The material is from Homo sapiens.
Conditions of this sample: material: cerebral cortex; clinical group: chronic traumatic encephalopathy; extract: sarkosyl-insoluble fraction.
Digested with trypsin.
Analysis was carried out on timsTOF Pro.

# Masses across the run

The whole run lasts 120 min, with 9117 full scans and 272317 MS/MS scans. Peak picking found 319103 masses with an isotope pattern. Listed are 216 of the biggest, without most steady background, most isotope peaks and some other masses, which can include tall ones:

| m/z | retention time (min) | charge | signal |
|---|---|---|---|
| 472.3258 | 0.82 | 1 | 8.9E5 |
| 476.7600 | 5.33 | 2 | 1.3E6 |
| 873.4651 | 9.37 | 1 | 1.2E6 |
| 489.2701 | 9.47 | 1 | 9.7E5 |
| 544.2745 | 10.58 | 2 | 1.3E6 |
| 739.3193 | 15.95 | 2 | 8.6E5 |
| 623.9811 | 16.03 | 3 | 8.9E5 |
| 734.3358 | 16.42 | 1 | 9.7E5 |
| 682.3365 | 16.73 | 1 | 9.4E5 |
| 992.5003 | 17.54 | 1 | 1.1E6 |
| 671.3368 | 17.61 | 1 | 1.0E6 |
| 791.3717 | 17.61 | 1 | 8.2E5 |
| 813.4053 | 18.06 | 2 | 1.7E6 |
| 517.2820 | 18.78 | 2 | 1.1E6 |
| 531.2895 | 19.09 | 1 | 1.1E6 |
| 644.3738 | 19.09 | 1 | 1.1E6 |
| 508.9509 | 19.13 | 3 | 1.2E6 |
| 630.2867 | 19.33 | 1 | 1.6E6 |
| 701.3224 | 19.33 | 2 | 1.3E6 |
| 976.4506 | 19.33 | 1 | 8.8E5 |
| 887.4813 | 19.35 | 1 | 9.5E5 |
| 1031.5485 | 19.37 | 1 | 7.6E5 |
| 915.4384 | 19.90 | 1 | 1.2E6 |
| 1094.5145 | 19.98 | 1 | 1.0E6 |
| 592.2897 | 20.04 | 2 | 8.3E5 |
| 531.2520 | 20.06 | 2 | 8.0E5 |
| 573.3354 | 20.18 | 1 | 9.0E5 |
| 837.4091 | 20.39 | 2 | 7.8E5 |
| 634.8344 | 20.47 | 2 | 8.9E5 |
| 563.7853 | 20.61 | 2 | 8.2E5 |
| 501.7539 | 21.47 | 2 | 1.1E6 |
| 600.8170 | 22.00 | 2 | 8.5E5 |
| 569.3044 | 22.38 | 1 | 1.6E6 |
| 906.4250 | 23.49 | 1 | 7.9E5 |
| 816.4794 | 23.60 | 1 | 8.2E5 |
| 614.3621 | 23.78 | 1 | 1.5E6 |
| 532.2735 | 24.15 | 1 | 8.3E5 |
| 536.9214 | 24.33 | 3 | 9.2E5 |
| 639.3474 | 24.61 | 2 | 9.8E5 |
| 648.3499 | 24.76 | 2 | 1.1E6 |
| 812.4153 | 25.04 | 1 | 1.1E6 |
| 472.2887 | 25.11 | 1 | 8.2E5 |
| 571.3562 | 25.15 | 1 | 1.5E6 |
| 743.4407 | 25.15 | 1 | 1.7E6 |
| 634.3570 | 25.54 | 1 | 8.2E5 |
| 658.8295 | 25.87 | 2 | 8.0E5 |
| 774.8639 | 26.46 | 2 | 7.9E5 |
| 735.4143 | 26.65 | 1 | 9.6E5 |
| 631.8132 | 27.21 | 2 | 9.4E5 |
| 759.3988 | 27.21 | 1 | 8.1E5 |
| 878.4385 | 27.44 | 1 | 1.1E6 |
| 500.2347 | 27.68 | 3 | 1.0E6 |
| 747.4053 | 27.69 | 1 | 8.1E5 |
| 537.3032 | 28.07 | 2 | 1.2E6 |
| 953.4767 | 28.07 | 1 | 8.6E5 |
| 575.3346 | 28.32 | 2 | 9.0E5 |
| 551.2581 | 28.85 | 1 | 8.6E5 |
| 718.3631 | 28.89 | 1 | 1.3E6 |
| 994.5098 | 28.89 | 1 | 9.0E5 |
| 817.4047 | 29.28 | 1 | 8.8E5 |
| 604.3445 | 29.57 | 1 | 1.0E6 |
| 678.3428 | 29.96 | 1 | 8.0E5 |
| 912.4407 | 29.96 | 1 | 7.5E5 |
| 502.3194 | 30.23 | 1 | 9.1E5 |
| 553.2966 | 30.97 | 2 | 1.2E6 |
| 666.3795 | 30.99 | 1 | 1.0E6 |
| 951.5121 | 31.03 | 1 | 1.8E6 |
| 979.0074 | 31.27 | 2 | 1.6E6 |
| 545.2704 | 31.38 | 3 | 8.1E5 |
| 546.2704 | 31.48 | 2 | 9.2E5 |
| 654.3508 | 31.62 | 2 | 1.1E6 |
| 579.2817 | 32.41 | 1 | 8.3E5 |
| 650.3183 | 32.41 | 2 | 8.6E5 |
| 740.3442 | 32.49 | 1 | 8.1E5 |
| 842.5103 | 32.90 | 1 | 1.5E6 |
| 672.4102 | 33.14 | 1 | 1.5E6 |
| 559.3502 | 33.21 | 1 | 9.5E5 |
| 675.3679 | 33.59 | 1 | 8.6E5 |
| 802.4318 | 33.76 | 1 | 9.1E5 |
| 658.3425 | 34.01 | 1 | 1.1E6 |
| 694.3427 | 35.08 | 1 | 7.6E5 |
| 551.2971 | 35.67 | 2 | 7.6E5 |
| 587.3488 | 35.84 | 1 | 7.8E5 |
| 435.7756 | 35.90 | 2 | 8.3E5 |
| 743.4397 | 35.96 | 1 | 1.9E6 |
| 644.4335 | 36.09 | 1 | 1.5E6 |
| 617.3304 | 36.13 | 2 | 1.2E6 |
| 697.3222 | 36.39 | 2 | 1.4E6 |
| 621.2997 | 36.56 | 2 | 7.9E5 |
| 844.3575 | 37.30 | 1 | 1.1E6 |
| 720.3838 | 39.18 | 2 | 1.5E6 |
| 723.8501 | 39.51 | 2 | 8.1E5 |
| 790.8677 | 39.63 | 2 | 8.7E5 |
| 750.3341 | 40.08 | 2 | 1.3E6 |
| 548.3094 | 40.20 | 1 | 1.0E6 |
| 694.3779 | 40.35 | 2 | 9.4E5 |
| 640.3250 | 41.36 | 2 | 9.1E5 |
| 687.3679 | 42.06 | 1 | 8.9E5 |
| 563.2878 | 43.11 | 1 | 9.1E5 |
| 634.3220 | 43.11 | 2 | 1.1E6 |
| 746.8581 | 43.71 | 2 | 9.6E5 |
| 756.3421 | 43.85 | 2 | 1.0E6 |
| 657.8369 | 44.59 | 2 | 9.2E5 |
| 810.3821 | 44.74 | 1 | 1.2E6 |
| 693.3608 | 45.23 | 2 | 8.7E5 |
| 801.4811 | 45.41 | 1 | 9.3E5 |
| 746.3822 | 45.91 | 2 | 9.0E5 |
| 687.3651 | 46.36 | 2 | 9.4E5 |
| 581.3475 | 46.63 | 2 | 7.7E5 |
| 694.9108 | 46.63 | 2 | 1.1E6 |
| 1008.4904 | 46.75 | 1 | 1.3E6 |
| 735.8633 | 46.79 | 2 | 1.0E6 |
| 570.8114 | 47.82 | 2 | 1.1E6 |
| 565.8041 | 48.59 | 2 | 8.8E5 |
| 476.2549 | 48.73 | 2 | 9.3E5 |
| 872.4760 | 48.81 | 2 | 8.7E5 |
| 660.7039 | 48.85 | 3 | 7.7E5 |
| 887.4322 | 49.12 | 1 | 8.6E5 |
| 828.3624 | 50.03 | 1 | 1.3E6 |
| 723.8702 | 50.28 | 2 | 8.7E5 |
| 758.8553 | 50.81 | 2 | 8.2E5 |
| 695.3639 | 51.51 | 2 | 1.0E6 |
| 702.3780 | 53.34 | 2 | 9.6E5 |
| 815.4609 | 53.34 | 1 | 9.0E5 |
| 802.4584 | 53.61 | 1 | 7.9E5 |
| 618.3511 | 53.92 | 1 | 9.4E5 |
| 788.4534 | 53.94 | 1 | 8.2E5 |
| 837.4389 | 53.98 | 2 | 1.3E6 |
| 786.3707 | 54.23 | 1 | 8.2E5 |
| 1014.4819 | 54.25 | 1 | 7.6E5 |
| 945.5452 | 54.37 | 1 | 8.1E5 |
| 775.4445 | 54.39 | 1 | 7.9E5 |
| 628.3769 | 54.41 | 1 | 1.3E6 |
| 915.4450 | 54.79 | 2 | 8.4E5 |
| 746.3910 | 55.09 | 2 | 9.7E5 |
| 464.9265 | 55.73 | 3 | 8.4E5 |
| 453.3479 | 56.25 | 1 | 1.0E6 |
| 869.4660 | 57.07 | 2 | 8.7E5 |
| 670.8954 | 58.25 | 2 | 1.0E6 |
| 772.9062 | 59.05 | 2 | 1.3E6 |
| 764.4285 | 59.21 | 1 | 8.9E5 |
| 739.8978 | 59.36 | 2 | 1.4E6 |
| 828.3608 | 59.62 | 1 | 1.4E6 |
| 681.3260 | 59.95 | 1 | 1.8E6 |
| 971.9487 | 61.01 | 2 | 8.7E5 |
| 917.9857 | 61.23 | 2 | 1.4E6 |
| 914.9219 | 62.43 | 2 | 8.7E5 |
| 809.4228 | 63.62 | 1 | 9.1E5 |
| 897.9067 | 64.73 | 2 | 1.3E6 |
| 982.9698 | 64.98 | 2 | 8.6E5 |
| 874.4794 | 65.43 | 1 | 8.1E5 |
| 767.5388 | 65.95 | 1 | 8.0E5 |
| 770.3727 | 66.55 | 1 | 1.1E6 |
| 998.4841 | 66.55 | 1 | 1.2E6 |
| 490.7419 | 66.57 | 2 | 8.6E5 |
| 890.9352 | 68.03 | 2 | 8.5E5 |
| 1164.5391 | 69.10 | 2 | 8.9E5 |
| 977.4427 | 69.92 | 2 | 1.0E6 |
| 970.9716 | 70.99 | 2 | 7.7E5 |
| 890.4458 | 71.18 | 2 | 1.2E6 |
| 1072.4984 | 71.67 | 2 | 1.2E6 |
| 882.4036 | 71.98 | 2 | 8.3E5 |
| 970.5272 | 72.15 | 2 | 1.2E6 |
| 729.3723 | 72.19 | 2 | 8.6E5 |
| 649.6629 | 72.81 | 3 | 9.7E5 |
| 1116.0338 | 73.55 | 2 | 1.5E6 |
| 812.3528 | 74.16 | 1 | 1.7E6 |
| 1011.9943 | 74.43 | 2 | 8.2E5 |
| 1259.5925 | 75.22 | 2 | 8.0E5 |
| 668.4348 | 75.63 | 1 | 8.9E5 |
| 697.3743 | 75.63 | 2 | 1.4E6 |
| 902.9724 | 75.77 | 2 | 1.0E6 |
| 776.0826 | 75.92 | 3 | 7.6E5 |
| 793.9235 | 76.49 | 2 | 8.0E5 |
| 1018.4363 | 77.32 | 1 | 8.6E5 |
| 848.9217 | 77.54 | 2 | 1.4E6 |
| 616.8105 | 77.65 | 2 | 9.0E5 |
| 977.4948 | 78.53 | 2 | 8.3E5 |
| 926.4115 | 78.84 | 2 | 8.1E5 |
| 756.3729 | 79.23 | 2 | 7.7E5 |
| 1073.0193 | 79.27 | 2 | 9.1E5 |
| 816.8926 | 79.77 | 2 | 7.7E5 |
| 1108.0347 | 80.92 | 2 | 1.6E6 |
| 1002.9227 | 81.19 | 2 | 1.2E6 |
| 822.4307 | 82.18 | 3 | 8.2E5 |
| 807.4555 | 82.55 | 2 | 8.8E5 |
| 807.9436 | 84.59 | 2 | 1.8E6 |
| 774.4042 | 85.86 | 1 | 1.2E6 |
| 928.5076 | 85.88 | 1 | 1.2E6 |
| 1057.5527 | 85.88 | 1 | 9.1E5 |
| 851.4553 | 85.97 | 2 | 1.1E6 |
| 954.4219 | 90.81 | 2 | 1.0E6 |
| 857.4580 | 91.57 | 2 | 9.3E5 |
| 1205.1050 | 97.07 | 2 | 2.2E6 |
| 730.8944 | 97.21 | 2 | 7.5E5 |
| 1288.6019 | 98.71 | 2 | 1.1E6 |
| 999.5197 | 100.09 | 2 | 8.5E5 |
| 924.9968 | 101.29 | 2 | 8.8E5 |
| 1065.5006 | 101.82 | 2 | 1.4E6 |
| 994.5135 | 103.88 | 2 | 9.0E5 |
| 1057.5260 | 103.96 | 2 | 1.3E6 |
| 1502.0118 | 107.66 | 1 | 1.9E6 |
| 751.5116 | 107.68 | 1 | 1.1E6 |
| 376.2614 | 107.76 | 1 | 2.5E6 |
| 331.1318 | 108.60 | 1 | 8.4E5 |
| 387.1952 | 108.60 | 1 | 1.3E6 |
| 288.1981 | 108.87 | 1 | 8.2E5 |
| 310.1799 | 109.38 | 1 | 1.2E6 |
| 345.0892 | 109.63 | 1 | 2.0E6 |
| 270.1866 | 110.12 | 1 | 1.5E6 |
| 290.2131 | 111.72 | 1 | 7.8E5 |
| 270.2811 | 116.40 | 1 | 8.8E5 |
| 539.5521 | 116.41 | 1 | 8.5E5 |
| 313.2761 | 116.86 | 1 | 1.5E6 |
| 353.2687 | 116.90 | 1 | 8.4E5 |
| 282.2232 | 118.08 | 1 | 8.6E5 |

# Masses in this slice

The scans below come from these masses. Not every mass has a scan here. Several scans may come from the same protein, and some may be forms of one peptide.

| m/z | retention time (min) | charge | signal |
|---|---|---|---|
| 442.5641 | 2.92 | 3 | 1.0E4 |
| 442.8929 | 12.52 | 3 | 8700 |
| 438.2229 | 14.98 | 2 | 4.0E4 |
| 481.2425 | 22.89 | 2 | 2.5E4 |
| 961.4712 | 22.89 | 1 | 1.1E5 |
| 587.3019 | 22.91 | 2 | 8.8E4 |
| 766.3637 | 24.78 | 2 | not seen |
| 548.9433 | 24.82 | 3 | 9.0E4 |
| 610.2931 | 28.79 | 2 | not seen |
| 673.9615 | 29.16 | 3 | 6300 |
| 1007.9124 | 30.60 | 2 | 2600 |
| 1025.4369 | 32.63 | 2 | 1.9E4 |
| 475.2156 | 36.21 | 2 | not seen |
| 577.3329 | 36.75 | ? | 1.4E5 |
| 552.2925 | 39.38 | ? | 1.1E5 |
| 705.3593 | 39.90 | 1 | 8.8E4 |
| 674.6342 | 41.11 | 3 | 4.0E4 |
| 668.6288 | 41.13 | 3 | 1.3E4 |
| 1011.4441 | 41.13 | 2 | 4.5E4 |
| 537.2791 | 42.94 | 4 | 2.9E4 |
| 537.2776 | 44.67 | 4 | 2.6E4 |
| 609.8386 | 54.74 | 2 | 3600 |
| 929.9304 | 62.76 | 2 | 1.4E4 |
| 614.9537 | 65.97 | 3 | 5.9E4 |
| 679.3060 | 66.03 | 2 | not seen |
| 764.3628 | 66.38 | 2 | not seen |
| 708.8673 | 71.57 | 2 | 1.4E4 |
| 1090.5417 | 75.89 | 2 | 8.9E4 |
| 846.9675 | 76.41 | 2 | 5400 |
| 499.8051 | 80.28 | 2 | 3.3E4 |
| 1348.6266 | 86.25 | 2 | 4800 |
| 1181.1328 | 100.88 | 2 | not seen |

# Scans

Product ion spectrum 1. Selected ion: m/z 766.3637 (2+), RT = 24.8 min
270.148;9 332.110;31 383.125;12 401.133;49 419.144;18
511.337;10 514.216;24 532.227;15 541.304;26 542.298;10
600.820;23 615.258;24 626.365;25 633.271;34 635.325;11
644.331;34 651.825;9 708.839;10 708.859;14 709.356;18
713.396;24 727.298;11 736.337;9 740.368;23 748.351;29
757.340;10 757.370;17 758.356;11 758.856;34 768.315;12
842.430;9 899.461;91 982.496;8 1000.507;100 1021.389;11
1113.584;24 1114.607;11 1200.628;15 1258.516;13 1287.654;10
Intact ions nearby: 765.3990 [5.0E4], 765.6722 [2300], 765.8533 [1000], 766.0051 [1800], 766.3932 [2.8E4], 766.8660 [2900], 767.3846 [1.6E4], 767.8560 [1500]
Interpretation: DESSLTGESDHVKK (prob. 99%)
From: Plasma membrane calcium-transporting ATPase 4 (ATP2B4, P23634) (or a close relative)
Fragment assignments:
b3 332.110
b4-18 401.133
b4 419.144
y4 511.337
b5-18 514.216
b5 532.227
y11^2 600.820
b6-18 615.258
y5 626.365
b6 633.271
y12-18^2 635.325
y12^2 644.331
y13^2 708.859
y13^2 M+1 709.356
y6 713.396
parent-18^2 757.370
y7 842.430
y8 899.461
y9-18 982.496
y9 1000.507
b10 1021.389
y10 1113.584
y11 1200.628
y12 1287.654

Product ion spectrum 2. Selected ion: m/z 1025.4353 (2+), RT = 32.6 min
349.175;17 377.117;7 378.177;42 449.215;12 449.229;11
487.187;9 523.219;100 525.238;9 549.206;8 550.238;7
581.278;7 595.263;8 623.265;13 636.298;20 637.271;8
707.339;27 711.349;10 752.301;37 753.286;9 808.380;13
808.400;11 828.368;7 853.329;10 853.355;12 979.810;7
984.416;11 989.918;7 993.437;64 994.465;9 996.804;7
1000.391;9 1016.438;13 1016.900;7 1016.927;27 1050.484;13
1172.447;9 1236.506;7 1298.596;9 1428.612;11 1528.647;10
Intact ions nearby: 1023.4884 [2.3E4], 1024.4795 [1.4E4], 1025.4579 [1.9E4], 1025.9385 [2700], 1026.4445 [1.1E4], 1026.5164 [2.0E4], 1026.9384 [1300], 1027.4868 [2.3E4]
Interpretation: (fo)-HLDAC(pam)ETMGNATAIC(pam)SDK (prob. 25%) or HLDAC(pam)ET(fo)MGNATAIC(pam)SDK (prob. 10%) or anything else (prob. 65%)
From: Plasma membrane calcium-transporting ATPase 4 (ATP2B4, P23634) (or a close relative), if the peptide is right
Fragment assignments, taking the likeliest candidate:
y3 349.175
y4 523.219
y5 636.298
y6 707.339
y7 808.380
b8 1000.391
parent-18^2 1016.438
parent-17^2 1016.927
y10 1050.484

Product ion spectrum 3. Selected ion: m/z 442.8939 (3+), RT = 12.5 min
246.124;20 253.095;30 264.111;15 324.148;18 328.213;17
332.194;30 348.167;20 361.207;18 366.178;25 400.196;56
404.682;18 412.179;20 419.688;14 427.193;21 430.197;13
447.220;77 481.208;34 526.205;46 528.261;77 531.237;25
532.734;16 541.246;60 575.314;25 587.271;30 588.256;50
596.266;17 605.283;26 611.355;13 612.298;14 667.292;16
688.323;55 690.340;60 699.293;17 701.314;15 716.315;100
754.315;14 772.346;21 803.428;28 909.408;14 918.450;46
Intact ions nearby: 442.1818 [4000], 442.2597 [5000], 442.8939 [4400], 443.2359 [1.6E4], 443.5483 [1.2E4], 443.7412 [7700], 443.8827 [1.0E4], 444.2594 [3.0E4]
Interpretation: RQN(deam)MGQHLDVK (prob. 85%) or RQ(deam)NMGQHLDVK (prob. 15%)
From: Plasma membrane calcium-transporting ATPase 4 (ATP2B4, P23634)
Fragment assignments, taking the likeliest candidate:
y3 361.207
internal-HLD 366.178
b3 400.196
b7^2 427.193
b4 531.237
b9-17^2 532.734
b9^2 541.246
b5 588.256
y5 611.355
a6 688.323
b6-17 699.293
b6 716.315

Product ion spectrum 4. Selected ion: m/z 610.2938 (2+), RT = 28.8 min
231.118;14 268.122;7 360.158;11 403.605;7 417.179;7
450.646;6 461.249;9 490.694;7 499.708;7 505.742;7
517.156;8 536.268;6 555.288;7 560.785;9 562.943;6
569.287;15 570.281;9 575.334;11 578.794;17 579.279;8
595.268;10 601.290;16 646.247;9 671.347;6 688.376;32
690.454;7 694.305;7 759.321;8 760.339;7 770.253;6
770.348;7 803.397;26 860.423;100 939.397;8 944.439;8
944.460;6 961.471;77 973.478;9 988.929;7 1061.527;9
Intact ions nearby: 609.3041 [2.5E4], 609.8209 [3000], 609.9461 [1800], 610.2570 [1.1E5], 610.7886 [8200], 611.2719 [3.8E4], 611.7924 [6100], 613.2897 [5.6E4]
Interpretation: (fo)-MVTGDNINTAR (prob. 85%) or anything else (prob. 15%)
From: Plasma membrane calcium-transporting ATPase 4 (ATP2B4, P23634) (or a close relative)
Fragment assignments:
a2 231.118
b3 360.158
b4 417.179
y4 461.249
parent-18^2 601.290
b6 646.247
y6-17 671.347
y6 688.376
b7 759.321
y7 803.397
y8 860.423
y9-17 944.439
y9 961.471

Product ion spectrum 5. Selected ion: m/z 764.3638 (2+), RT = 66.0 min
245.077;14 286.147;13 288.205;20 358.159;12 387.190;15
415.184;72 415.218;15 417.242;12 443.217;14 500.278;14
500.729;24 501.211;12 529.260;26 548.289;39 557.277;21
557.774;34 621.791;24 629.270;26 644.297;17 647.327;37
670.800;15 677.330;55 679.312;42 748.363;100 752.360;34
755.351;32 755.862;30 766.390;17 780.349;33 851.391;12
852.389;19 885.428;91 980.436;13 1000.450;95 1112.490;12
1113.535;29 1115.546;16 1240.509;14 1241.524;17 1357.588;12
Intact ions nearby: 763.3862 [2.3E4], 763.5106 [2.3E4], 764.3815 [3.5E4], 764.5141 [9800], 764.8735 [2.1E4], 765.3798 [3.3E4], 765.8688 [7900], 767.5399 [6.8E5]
Interpretation: GLDEIDHAEMELR (prob. 99%)
From: Plasma membrane calcium-transporting ATPase 4 (ATP2B4, P23634)
Fragment assignments:
internal-DE 245.077
y2 288.205
internal-LDE 358.159
a4 387.190
b4 415.184
y3 417.242
y7^2 443.217
y8^2 500.729
y4 548.289
y9^2 557.277
y10^2 621.791
y11-17^2 670.800
y5 677.330
y11^2 679.312
y6 748.363
a7 752.360
parent-18^2 755.351
b7 780.349
b8 851.391
y7 885.428
b9 980.436
y8 1000.450
y9 1113.535
b11 1240.509
y11 1357.588

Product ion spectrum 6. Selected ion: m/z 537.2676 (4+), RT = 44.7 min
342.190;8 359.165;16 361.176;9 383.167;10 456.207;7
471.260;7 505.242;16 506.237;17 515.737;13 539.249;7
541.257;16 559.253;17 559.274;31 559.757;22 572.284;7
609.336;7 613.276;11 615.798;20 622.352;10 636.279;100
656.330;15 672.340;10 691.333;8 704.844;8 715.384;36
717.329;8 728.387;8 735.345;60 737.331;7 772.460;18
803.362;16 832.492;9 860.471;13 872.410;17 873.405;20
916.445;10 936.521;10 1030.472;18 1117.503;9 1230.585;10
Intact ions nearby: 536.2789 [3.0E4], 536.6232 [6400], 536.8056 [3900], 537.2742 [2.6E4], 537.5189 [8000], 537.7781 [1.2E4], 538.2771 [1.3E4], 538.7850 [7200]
Interpretation: SLDKDPM(ox)LLSGTHVMEGSGR (prob. 99%)
From: Plasma membrane calcium-transporting ATPase 4 (ATP2B4, P23634)
Fragment assignments:
y4-17 359.165
internal-SGTH 383.167
internal-DKDP 456.207
internal-PM(ox)LL 471.260
y5 505.242
y10^2 515.737
b5-18 541.257
y11^2 559.253
b5 559.274
y11^2 M+1 559.757
y12^2 615.798
y6 636.279
b6 656.330
y13^2 672.340
y7-18 717.329
y7 735.345
b7 803.362
y8 872.410
b8 916.445
y10 1030.472
y11 1117.503
y12 1230.585

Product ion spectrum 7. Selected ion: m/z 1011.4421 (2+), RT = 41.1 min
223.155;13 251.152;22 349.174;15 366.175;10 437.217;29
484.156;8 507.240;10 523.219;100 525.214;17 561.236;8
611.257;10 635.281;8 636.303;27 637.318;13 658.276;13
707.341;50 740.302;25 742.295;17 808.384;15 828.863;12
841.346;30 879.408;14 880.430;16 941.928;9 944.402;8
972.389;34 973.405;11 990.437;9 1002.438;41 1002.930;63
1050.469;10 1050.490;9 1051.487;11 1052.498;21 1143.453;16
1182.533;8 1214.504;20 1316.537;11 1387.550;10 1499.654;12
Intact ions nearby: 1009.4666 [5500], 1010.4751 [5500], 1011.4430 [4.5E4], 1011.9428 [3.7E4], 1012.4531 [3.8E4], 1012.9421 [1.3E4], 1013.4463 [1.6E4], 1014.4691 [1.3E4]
Interpretation: HLDAC(pam)ETMGNATAIC(pam)SDK (prob. 99%)
From: Plasma membrane calcium-transporting ATPase 4 (ATP2B4, P23634) (or a close relative)
Fragment assignments:
a2 223.155
b2 251.152
y3 349.174
b3 366.175
b4 437.217
y4 523.219
b5 611.257
y5 636.303
b12^2 658.276
y6 707.341
b6 740.302
y7 808.384
y15^2 828.863
b7 841.346
y8 879.408
a8 944.402
b8 972.389
parent-18^2 1002.438
parent-17^2 1002.930
y10 1050.490
y10 M+1 1051.487
b10 1143.453
b11 1214.504
b14 1499.654

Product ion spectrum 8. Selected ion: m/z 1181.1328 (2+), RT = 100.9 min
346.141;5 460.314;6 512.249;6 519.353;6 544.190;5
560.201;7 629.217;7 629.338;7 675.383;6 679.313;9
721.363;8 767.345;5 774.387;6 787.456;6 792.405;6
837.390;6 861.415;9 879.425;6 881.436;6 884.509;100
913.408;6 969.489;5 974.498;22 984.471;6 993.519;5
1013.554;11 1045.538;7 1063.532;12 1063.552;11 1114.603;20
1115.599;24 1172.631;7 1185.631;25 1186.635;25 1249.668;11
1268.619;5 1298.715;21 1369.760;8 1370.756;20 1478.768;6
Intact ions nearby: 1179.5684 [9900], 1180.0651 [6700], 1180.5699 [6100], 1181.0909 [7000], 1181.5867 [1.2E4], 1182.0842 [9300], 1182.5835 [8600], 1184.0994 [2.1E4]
Interpretation: LIMDTFASLALATEPPTESLLK (prob. 99%)
From: Plasma membrane calcium-transporting ATPase 4 (ATP2B4, P23634)
Fragment assignments:
y4 460.314
b6 721.363
b7-18 774.387
y7 787.456
b7 792.405
b8-18 861.415
b8 879.425
y8 884.509
b9-18 974.498
y19-18^2 993.519
y9 1013.554
b10-18 1045.538
b10 1063.552
y10 1114.603
y21-18^2 1115.599
parent-17^2 1172.631
y11 1185.631
y11 M+1 1186.635
y12 1298.715
y13 1369.760

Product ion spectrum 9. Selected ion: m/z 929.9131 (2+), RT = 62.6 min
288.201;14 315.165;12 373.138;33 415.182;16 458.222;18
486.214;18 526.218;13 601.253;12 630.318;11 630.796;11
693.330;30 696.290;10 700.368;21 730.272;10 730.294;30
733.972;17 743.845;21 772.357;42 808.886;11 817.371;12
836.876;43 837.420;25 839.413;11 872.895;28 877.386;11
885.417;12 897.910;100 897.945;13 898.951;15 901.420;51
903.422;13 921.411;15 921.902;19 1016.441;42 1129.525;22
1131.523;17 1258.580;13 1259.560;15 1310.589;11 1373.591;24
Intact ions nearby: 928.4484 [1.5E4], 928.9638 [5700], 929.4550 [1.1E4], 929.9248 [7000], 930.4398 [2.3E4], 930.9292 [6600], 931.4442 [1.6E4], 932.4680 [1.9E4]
Interpretation: DAEGLDEIDHAEM(ox)ELR (prob. 99%)
From: Plasma membrane calcium-transporting ATPase 4 (ATP2B4, P23634)
Fragment assignments:
y2 288.201
b4 373.138
internal-EGLD 415.182
a5 458.222
b5 486.214
b6 601.253
y5 693.330
b7 730.294
y12^2 743.845
y13^2 772.357
y14^2 836.876
y7-64 837.420
parent-64^2 897.910
y7 901.420
parent-17^2 921.411
y8 1016.441
y9 1129.525
y10 1258.580
y11 1373.591

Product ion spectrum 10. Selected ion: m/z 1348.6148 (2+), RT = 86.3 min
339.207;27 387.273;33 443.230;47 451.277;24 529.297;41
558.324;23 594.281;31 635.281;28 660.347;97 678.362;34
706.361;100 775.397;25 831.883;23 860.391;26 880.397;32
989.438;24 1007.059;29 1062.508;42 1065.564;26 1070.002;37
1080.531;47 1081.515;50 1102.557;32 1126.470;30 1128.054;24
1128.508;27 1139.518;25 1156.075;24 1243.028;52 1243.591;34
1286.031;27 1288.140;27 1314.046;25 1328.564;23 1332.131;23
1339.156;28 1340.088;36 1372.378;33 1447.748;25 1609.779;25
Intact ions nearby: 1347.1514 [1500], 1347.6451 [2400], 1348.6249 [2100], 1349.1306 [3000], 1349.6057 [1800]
Interpretation: VLYC(pam)GVC(pam)SLPTEYC(pam)EYMPDVAK (prob. 90%)
From: Density-regulated protein (DENR, O43583)
Fragment assignments:
y5 529.297
y6 660.347
a6 678.362
b6 706.361
b7 880.397
b9-18 1062.508
b9 1080.531
y9 1126.470
parent-17^2 1340.088

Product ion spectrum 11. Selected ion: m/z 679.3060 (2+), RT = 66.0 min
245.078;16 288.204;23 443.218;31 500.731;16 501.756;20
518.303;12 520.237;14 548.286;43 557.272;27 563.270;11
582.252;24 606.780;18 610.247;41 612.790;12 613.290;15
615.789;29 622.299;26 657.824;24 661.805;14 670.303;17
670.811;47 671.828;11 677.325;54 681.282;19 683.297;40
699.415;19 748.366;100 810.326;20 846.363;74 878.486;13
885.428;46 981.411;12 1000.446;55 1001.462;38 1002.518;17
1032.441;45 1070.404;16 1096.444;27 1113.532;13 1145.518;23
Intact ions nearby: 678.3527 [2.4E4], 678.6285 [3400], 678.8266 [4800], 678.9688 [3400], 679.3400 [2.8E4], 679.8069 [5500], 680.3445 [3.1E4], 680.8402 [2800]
Relative to scan 5, this peptide measures about 170.12 Da lighter. Shared peaks include that scan's y5, y6, y7, y7^2, y8, y8^2, y9 and y9^2. Shifted by that mass: scan 5's b7 to 610.247 (b5 here), b8 to 681.282 (b6 here), b9 to 810.326 (b7 here), b11 to 1070.404 (b9 here).
Interpretation: DEIDHAEMELR (prob. 99%)
From: Plasma membrane calcium-transporting ATPase 4 (ATP2B4, P23634)
Fragment assignments:
b2 245.078
y2 288.204
y7^2 443.218
y8^2 500.731
y4 548.286
y9^2 557.272
a5 582.252
b5 610.247
y10-18^2 612.790
y10-17^2 613.290
parent-18^2 670.303
y5 677.325
b6 681.282
y6 748.366
b7 810.326
y7 885.428
y8 1000.446
b9 1070.404
y9 1113.532

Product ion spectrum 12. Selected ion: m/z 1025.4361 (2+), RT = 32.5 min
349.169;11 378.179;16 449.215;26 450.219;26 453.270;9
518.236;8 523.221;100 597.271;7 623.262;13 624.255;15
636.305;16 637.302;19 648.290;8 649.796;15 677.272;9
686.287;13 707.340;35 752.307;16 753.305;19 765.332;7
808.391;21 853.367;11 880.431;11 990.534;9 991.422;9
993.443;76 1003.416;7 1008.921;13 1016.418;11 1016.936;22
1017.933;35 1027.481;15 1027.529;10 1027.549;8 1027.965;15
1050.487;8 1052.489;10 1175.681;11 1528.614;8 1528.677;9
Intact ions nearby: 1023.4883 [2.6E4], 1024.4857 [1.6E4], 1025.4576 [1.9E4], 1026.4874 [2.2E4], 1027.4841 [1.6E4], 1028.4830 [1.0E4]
Interpretation: (fo)-HLDAC(pam)ETMGNATAIC(pam)SDK (prob. 25%) or anything else (prob. 75%)
From: Plasma membrane calcium-transporting ATPase 4 (ATP2B4, P23634) (or a close relative), if the peptide is right
Fragment assignments:
y3 349.169
y4 523.221
y5 636.305
y6 707.340
y7 808.391
parent-17^2 1016.936
y10 1050.487

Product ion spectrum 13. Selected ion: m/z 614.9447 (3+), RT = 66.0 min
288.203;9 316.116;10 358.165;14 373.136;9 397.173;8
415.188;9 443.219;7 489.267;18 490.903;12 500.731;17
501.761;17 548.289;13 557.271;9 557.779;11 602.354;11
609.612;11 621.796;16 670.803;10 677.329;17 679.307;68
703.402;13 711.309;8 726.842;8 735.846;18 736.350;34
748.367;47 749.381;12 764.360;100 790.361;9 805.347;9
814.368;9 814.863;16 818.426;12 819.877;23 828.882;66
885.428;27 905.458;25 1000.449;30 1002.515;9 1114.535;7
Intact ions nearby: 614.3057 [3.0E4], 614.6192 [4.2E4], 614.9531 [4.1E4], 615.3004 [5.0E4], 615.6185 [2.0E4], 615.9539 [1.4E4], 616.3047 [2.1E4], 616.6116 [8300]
Compared with scan 9, this peptide measures about 16.00 Da lighter. Shared peaks include that scan's b4 and y2. Shifted by that mass, divided by the ion's charge: scan 9's y5 to 677.329, y7 to 885.428, y8 to 1000.449, y12^2 to 735.846, y13^2 to 764.360.
Interpretation: DAEGLDEIDHAEMELR (prob. 99%)
From: Plasma membrane calcium-transporting ATPase 4 (ATP2B4, P23634)
Fragment assignments:
y2 288.203
b3 316.116
b4 373.136
y7^2 443.219
y8^2 500.731
y4 548.289
y9^2 557.271
y10^2 621.796
y11-17^2 670.803
y5 677.329
y11^2 679.307
y12-18^2 726.842
y12^2 735.846
y6 748.367
y13^2 764.360
y14-18^2 819.877
y14^2 828.882
y7 885.428
y8 1000.449

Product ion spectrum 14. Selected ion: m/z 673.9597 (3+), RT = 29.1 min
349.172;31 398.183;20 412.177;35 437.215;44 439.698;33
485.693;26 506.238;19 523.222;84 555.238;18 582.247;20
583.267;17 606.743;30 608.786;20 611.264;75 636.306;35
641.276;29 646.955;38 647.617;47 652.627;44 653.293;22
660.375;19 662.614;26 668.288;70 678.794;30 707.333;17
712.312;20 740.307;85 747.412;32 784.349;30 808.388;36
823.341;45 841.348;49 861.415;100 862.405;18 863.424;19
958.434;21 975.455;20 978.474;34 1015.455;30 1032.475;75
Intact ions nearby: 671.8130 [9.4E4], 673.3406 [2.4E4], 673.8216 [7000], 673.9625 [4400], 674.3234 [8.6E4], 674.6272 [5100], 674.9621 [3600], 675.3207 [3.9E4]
Interpretation: none found

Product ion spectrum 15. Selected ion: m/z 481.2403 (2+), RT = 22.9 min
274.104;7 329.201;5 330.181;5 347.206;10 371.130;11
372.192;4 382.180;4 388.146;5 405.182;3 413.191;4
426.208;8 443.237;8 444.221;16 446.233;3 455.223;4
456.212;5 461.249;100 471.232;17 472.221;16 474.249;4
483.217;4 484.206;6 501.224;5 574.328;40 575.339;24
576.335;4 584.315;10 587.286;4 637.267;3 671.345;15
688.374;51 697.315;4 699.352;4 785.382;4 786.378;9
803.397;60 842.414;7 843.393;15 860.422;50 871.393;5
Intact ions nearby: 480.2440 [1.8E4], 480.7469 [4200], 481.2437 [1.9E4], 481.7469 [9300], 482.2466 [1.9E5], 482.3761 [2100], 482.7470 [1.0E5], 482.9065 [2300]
Against scan 4, this peptide measures about 258.11 Da lighter. Recurring here: scan 4's y4, y6, y7 and y8. Moved by the same mass: that scan's b6 to 388.146 (b4 here), b7 to 501.224 (b5 here).
Interpretation: TGDNINTAR (prob. 99%)
From: Plasma membrane calcium-transporting ATPase 4 (ATP2B4, P23634) (or a close relative)
Fragment assignments:
b3 274.104
y3-17 330.181
y3 347.206
b4 388.146
y4-18 443.237
y4-17 444.221
y4 461.249
b5-18 483.217
b5-17 484.206
b5 501.224
y5 574.328
y6-17 671.345
y6 688.374
y7-18 785.382
y7-17 786.378
y7 803.397
y8-18 842.414
y8-17 843.393
y8 860.422

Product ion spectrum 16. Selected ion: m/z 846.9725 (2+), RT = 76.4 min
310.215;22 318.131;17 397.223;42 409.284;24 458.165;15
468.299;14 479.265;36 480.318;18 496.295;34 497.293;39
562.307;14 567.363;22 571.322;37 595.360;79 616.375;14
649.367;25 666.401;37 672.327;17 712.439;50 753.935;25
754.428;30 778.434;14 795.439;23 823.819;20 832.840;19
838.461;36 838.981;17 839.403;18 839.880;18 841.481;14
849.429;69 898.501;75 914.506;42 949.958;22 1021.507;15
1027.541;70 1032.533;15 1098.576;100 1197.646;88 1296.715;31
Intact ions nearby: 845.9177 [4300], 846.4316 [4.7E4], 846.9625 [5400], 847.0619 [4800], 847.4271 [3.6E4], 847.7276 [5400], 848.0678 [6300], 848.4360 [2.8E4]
Interpretation: WPIVVAEGEGQGPLIK (prob. 99%)
From: Transmembrane protein 132B (TMEM132B, Q14DG7)
Fragment assignments:
internal-PIV 310.215
b3 397.223
internal-PIVV 409.284
a4 468.299
internal-PIVVA 480.318
b4 496.295
a5 567.363
b5 595.360
b6 666.401
y7 712.439
y15^2 753.935
b7 795.439
parent-17^2 838.461
y8 841.481
y9 898.501
y10 1027.541
y11 1098.576
y12 1197.646
y13 1296.715

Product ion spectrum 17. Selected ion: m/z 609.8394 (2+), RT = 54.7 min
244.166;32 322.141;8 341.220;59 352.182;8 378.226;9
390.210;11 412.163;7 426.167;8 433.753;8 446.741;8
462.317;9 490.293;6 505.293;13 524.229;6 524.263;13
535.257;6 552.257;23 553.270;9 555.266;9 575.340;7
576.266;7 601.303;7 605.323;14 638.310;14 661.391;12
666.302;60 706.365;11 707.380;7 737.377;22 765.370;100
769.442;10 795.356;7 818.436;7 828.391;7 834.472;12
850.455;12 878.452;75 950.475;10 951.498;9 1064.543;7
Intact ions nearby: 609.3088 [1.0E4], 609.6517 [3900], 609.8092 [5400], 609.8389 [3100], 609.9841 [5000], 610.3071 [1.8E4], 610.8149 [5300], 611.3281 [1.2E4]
Interpretation: (pyro)-QVFGHNVIPPK (prob. 99%)
From: Plasma membrane calcium-transporting ATPase 4 (ATP2B4, P23634)
Fragment assignments:
y2 244.166
y3 341.220
a5 524.263
b5 552.257
a6 638.310
b6 666.302
a7 737.377
b7 765.370
a8 850.455
b8 878.452

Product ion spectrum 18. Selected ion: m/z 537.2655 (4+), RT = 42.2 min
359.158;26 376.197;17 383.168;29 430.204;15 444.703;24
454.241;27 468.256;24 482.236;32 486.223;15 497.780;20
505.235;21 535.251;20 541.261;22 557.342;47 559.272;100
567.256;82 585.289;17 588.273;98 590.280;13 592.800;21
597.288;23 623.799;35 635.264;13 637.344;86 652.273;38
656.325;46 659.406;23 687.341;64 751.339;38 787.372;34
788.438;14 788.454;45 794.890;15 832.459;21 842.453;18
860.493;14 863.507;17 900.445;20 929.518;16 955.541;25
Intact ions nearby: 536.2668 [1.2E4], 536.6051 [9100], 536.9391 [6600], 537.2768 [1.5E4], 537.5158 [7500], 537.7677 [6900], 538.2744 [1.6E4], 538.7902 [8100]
The same precursor as scan 6, but 3 min earlier. A modification may sit on another residue here, which would move the fragments between the two sites. The peaks in common include that scan's b5, b6 and y5.
Interpretation: SLDKDPMLLSGTHVM(ox)EGSGR (prob. 99%)
From: Plasma membrane calcium-transporting ATPase 4 (ATP2B4, P23634)
Fragment assignments:
internal-DKD 359.158
y4 376.197
internal-SGTH 383.168
y8^2 444.703
y9-18^2 486.223
y5 505.235
y11-64^2 535.251
b5-18 541.261
b5 559.272
y11^2 567.256
y6-64 588.273
y12^2 623.799
y6 652.273
b6 656.325
y7-64 687.341
y7 751.339
b7 787.372
b8 900.445

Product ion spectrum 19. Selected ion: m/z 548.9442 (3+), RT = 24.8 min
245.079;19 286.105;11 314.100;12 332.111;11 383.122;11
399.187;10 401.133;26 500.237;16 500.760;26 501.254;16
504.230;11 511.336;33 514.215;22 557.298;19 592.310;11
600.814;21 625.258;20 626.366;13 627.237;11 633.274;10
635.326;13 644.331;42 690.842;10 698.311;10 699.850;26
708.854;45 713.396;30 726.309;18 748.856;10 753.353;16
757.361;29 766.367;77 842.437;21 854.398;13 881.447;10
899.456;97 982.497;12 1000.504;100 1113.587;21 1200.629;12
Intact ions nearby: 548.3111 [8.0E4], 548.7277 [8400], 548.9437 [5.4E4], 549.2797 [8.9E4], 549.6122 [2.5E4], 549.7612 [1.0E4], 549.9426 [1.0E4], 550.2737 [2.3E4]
Relative to scan 1, this peptide measures about 113.10 Da heavier. Shared peaks include scan 1's y7, y8, y9, y10, y11, y11^2, y12^2 and y13^2.
Interpretation: IDESSLTGESDHVKK (prob. 99%)
From: Plasma membrane calcium-transporting ATPase 4 (ATP2B4, P23634) (or a close relative)
Fragment assignments:
internal-DE 245.079
internal-DES-18 314.100
internal-DES 332.111
y9^2 500.760
y4 511.336
b5-18 514.215
y10^2 557.298
y11^2 600.814
y5 626.366
y12-18^2 635.326
y12^2 644.331
y13-18^2 699.850
y13^2 708.854
y6 713.396
y14-18^2 757.361
y14^2 766.367
y7 842.437
y8-18 881.447
y8 899.456
y9-18 982.497
y9 1000.504
y10 1113.587
y11 1200.629

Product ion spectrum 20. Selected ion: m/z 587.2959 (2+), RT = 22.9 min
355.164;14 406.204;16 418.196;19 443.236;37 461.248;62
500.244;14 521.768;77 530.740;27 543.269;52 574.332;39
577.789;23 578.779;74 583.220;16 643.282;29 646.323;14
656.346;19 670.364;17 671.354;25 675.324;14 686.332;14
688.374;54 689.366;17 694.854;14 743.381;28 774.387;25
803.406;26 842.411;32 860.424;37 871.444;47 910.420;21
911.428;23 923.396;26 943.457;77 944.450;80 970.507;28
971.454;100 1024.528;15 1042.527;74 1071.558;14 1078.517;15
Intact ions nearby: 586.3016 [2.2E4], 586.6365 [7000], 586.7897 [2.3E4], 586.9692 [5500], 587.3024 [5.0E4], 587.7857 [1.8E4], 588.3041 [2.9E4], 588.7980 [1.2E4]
Against scan 4, this peptide measures about 46.00 Da lighter. Recurring here: that scan's y4, y6, y7 and y8.
Interpretation: MVT(-h2o)GDNINTAR (prob. 90%)
From: Plasma membrane calcium-transporting ATPase 4 (ATP2B4, P23634) (or a close relative)
Fragment assignments:
internal-VT(-h2o)GD 355.164
y4-18 443.236
y4 461.248
y10^2 521.768
y5 574.332
parent-17^2 578.779
b6-17 583.220
y6-18 670.364
y6-17 671.354
y6 688.374
y7 803.406
y8-18 842.411
y8 860.424
y9 943.457
y10-18 1024.528
y10 1042.527

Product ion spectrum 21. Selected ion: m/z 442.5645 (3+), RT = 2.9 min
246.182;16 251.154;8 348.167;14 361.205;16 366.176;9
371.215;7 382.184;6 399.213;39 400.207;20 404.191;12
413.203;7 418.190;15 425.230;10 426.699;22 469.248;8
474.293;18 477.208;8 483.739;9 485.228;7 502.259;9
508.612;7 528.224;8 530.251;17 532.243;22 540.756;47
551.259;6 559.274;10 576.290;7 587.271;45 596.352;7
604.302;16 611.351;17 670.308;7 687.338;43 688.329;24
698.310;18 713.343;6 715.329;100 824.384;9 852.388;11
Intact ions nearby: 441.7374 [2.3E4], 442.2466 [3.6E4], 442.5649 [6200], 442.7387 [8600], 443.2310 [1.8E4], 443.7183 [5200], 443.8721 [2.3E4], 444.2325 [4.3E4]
Compared with scan 3, this peptide measures about 0.99 Da lighter. Shared peaks include scan 3's y3 and y5. Shifted by that mass, divided by the ion's charge: scan 3's b3 to 399.213, b4 to 530.251, b5 to 587.271, b6 to 715.329, b7^2 to 426.699.
Interpretation: RQNMGQHLDVK (prob. 99%)
From: Plasma membrane calcium-transporting ATPase 4 (ATP2B4, P23634)
Fragment assignments:
y2 246.182
y3 361.205
internal-HLD 366.176
a3 371.215
b3-17 382.184
b3 399.213
b7-17^2 418.190
b7^2 426.699
y4 474.293
a4 502.259
b4 530.251
b9-17^2 532.243
b9^2 540.756
a5 559.274
y10-18^2 576.290
b5 587.271
y5 611.351
a6 687.338
b6-17 698.310
b6 715.329
b7 852.388

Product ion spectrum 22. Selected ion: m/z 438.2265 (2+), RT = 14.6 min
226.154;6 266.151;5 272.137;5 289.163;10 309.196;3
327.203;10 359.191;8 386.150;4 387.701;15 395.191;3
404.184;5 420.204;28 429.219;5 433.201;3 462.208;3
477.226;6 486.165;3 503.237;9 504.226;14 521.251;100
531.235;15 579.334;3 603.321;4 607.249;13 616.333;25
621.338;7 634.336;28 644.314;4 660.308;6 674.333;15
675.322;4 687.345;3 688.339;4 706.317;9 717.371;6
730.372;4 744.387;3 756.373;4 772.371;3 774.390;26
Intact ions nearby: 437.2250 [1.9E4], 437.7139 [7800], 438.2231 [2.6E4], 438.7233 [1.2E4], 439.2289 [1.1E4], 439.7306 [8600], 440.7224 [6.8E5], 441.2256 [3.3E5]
Interpretation: TGT(-h2o)LTMNR (prob. 90%)
From: Plasma membrane calcium-transporting ATPase 4 (ATP2B4, P23634) (or a close relative)
Fragment assignments:
y2-17 272.137
y2 289.163
y6^2 359.191
y7^2 387.701
y3 420.204
parent-18^2 429.219
y4-18 503.237
y4-17 504.226
y4 521.251
y5 634.336
y6 717.371
y7 774.390

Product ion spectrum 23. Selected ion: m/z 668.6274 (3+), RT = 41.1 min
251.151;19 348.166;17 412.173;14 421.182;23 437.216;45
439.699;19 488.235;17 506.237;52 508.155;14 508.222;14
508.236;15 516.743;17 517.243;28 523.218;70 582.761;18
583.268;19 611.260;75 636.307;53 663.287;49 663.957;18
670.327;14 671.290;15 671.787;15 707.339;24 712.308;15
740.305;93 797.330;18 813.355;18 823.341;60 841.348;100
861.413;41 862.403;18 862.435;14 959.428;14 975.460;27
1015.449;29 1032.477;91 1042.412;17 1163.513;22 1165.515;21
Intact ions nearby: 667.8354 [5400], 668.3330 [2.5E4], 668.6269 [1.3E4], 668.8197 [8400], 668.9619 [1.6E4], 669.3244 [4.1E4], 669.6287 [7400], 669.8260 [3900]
Relative to scan 7, this peptide measures about 18.01 Da lighter. The peaks in common include scan 7's b2, b4, b5, b6, b7, y4, y5 and y6. Shifted by that mass: that scan's y8 to 861.413, y10 to 1032.477.
Interpretation: HLDAC(pam)ETMGNAT(-h2o)AIC(pam)SDK (prob. 85%) or anything else (prob. 15%)
From: Plasma membrane calcium-transporting ATPase 4 (ATP2B4, P23634) (or a close relative)
Fragment assignments:
b2 251.151
b3-18 348.166
b7-18^2 412.173
b7^2 421.182
b4 437.216
y9^2 488.235
y10-17^2 508.236
y10^2 516.743
y4 523.218
a5 583.268
b5 611.260
y5 636.307
y6 707.339
a6 712.308
b6 740.305
a7 813.355
b7-18 823.341
b7 841.348
y8 861.413
y9 975.460
y10-17 1015.449
y10 1032.477
y11 1163.513

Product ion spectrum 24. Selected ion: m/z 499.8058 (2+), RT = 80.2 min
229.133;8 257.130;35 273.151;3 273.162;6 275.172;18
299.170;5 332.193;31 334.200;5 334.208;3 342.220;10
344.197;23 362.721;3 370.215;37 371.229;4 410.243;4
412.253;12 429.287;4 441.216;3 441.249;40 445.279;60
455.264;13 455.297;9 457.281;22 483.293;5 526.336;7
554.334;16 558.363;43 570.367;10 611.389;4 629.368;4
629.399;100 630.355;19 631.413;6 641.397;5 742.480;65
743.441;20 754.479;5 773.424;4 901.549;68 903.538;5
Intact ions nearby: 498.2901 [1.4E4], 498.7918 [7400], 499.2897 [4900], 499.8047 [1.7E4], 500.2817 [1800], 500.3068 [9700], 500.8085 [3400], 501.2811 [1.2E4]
Interpretation: no confident match

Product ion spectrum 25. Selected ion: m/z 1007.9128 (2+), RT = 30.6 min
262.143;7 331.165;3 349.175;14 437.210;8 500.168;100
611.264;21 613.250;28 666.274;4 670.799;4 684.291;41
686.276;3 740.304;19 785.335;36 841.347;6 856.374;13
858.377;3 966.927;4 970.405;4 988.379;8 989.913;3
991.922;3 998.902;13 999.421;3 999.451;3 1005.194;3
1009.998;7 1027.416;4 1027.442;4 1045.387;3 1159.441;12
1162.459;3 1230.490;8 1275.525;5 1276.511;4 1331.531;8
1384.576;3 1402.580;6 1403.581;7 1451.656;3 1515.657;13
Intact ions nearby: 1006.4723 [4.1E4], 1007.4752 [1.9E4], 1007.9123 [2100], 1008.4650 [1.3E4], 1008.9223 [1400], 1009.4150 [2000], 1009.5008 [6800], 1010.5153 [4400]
Relative to scan 7, this peptide measures about 7.06 Da lighter. Shared peaks include scan 7's b4, b5, b6, b7 and y3.
Interpretation: HLDAC(pam)ETM(ox)GNATAIC(triox)SDK (prob. 90%)
From: Plasma membrane calcium-transporting ATPase 4 (ATP2B4, P23634) (or a close relative)
Fragment assignments:
y2 262.143
y3-18 331.165
y3 349.175
b4 437.210
y4 500.168
b5 611.264
y5 613.250
b12^2 666.274
y6 684.291
b6 740.304
y7 785.335
b7 841.347
y8 856.374
y9 970.405
b8 988.379
parent-18^2 998.902
b9-18 1027.416
y10 1027.442
b9 1045.387
b10 1159.441
b11 1230.490
y12 1275.525
b12 1331.531
b13-18 1384.576
b13 1402.580
b13 M+1 1403.581
b14-64 1451.656
b14 1515.657

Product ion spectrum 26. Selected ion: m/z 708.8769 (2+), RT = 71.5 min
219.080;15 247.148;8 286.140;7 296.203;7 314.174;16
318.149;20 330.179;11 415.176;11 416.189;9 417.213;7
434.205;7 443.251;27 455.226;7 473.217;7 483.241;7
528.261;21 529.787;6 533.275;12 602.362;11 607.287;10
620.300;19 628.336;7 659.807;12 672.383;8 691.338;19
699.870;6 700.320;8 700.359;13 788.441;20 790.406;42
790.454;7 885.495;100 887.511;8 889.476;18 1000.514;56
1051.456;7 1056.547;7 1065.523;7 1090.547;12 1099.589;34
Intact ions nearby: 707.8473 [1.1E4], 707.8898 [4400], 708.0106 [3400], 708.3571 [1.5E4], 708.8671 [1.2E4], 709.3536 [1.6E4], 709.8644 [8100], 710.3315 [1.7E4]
Interpretation: DGIELVVASVGDSR (prob. 99%)
From: Protein phosphatase Mn(2+)-dependent 1K (PPM1K, Q8N3J5)
Fragment assignments:
b3 286.140
y4-18 416.189
y4 434.205
b5 528.261
y5 533.275
y6 620.300
y7 691.338
parent-18^2 699.870
parent-17^2 700.359
y8 790.406
y9 889.476

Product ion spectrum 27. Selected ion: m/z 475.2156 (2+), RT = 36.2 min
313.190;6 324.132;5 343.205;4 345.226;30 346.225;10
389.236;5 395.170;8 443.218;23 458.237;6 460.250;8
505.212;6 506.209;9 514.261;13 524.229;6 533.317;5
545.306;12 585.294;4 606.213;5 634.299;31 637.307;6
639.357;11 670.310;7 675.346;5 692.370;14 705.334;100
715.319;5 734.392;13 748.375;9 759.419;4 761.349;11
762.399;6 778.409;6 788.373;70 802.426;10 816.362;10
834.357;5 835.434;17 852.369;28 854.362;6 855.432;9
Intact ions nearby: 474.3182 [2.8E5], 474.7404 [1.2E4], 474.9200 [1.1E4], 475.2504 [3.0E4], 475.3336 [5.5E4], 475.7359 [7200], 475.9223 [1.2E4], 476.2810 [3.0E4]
Interpretation: PM(ox)AC(pam)DGLR (prob. 99%)
From: Plasma membrane calcium-transporting ATPase 4 (ATP2B4, P23634) (or a close relative)
Fragment assignments:
y3 345.226
parent-64^2 443.218
y4 460.250
y5 634.299
y6 705.334
y7-64 788.373
y7-18 834.357
y7 852.369

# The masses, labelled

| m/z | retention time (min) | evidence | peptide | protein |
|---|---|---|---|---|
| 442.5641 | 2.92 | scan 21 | RQNMGQHLDVK | ATP2B4 |
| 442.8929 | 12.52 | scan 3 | RQN(deam)MGQHLDVK (site uncertain) | ATP2B4 |
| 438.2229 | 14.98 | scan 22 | TGT(-h2o)LTMNR | ATP2B4 (or a close relative) |
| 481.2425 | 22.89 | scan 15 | TGDNINTAR | ATP2B4 (or a close relative) |
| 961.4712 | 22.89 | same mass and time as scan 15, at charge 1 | TGDNINTAR | ATP2B4 (or a close relative) |
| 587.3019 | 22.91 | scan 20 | MVT(-h2o)GDNINTAR | ATP2B4 (or a close relative) |
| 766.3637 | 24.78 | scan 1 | DESSLTGESDHVKK | ATP2B4 (or a close relative) |
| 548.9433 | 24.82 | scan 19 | IDESSLTGESDHVKK | ATP2B4 (or a close relative) |
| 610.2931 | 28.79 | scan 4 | (fo)-MVTGDNINTAR | ATP2B4 (or a close relative) |
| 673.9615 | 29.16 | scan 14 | unlabelled | - |
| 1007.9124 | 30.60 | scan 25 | HLDAC(pam)ETM(ox)GNATAIC(triox)SDK | ATP2B4 (or a close relative) |
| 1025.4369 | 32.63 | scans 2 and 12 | (fo)-HLDAC(pam)ETMGNATAIC(pam)SDK (only a guess) | ATP2B4 (or a close relative), if the peptide is right |
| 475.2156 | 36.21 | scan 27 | PM(ox)AC(pam)DGLR | ATP2B4 (or a close relative) |
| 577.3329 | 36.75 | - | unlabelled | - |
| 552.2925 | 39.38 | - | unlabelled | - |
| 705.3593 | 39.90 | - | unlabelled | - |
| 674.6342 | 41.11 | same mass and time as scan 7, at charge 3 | HLDAC(pam)ETMGNATAIC(pam)SDK | ATP2B4 (or a close relative) |
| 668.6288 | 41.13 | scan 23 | HLDAC(pam)ETMGNAT(-h2o)AIC(pam)SDK | ATP2B4 (or a close relative) |
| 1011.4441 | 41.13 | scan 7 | HLDAC(pam)ETMGNATAIC(pam)SDK | ATP2B4 (or a close relative) |
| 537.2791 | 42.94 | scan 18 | SLDKDPMLLSGTHVM(ox)EGSGR | ATP2B4 |
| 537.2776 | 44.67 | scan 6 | SLDKDPM(ox)LLSGTHVMEGSGR | ATP2B4 |
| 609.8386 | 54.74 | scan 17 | (pyro)-QVFGHNVIPPK | ATP2B4 |
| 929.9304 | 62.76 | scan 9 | DAEGLDEIDHAEM(ox)ELR | ATP2B4 |
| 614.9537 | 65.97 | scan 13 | DAEGLDEIDHAEMELR | ATP2B4 |
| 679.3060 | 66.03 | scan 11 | DEIDHAEMELR | ATP2B4 |
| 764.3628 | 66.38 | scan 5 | GLDEIDHAEMELR | ATP2B4 |
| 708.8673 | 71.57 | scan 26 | DGIELVVASVGDSR | PPM1K |
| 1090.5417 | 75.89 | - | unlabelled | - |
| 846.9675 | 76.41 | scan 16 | WPIVVAEGEGQGPLIK | TMEM132B |
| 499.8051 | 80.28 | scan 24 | unlabelled | - |
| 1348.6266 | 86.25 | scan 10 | VLYC(pam)GVC(pam)SLPTEYC(pam)EYMPDVAK | DENR |
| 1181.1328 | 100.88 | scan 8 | LIMDTFASLALATEPPTESLLK | ATP2B4 |

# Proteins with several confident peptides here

- Scans 1, 3, 4, 5, 6, 7, 8, 9, 11, 13, 15, 17, 18, 19, 20, 21, 22, 23, 25 and 27: 14 peptides of Plasma membrane calcium-transporting ATPase 4 (ATP2B4, P23634). These scans cover residues 78-88, 234-268, 449-474, 629-636, 694-704, 880-901, 1072-1087 and 1122-1132 of its 1241 residues. 7 of the peptides could also come from a close relative. Scans 2 and 12 may belong here too.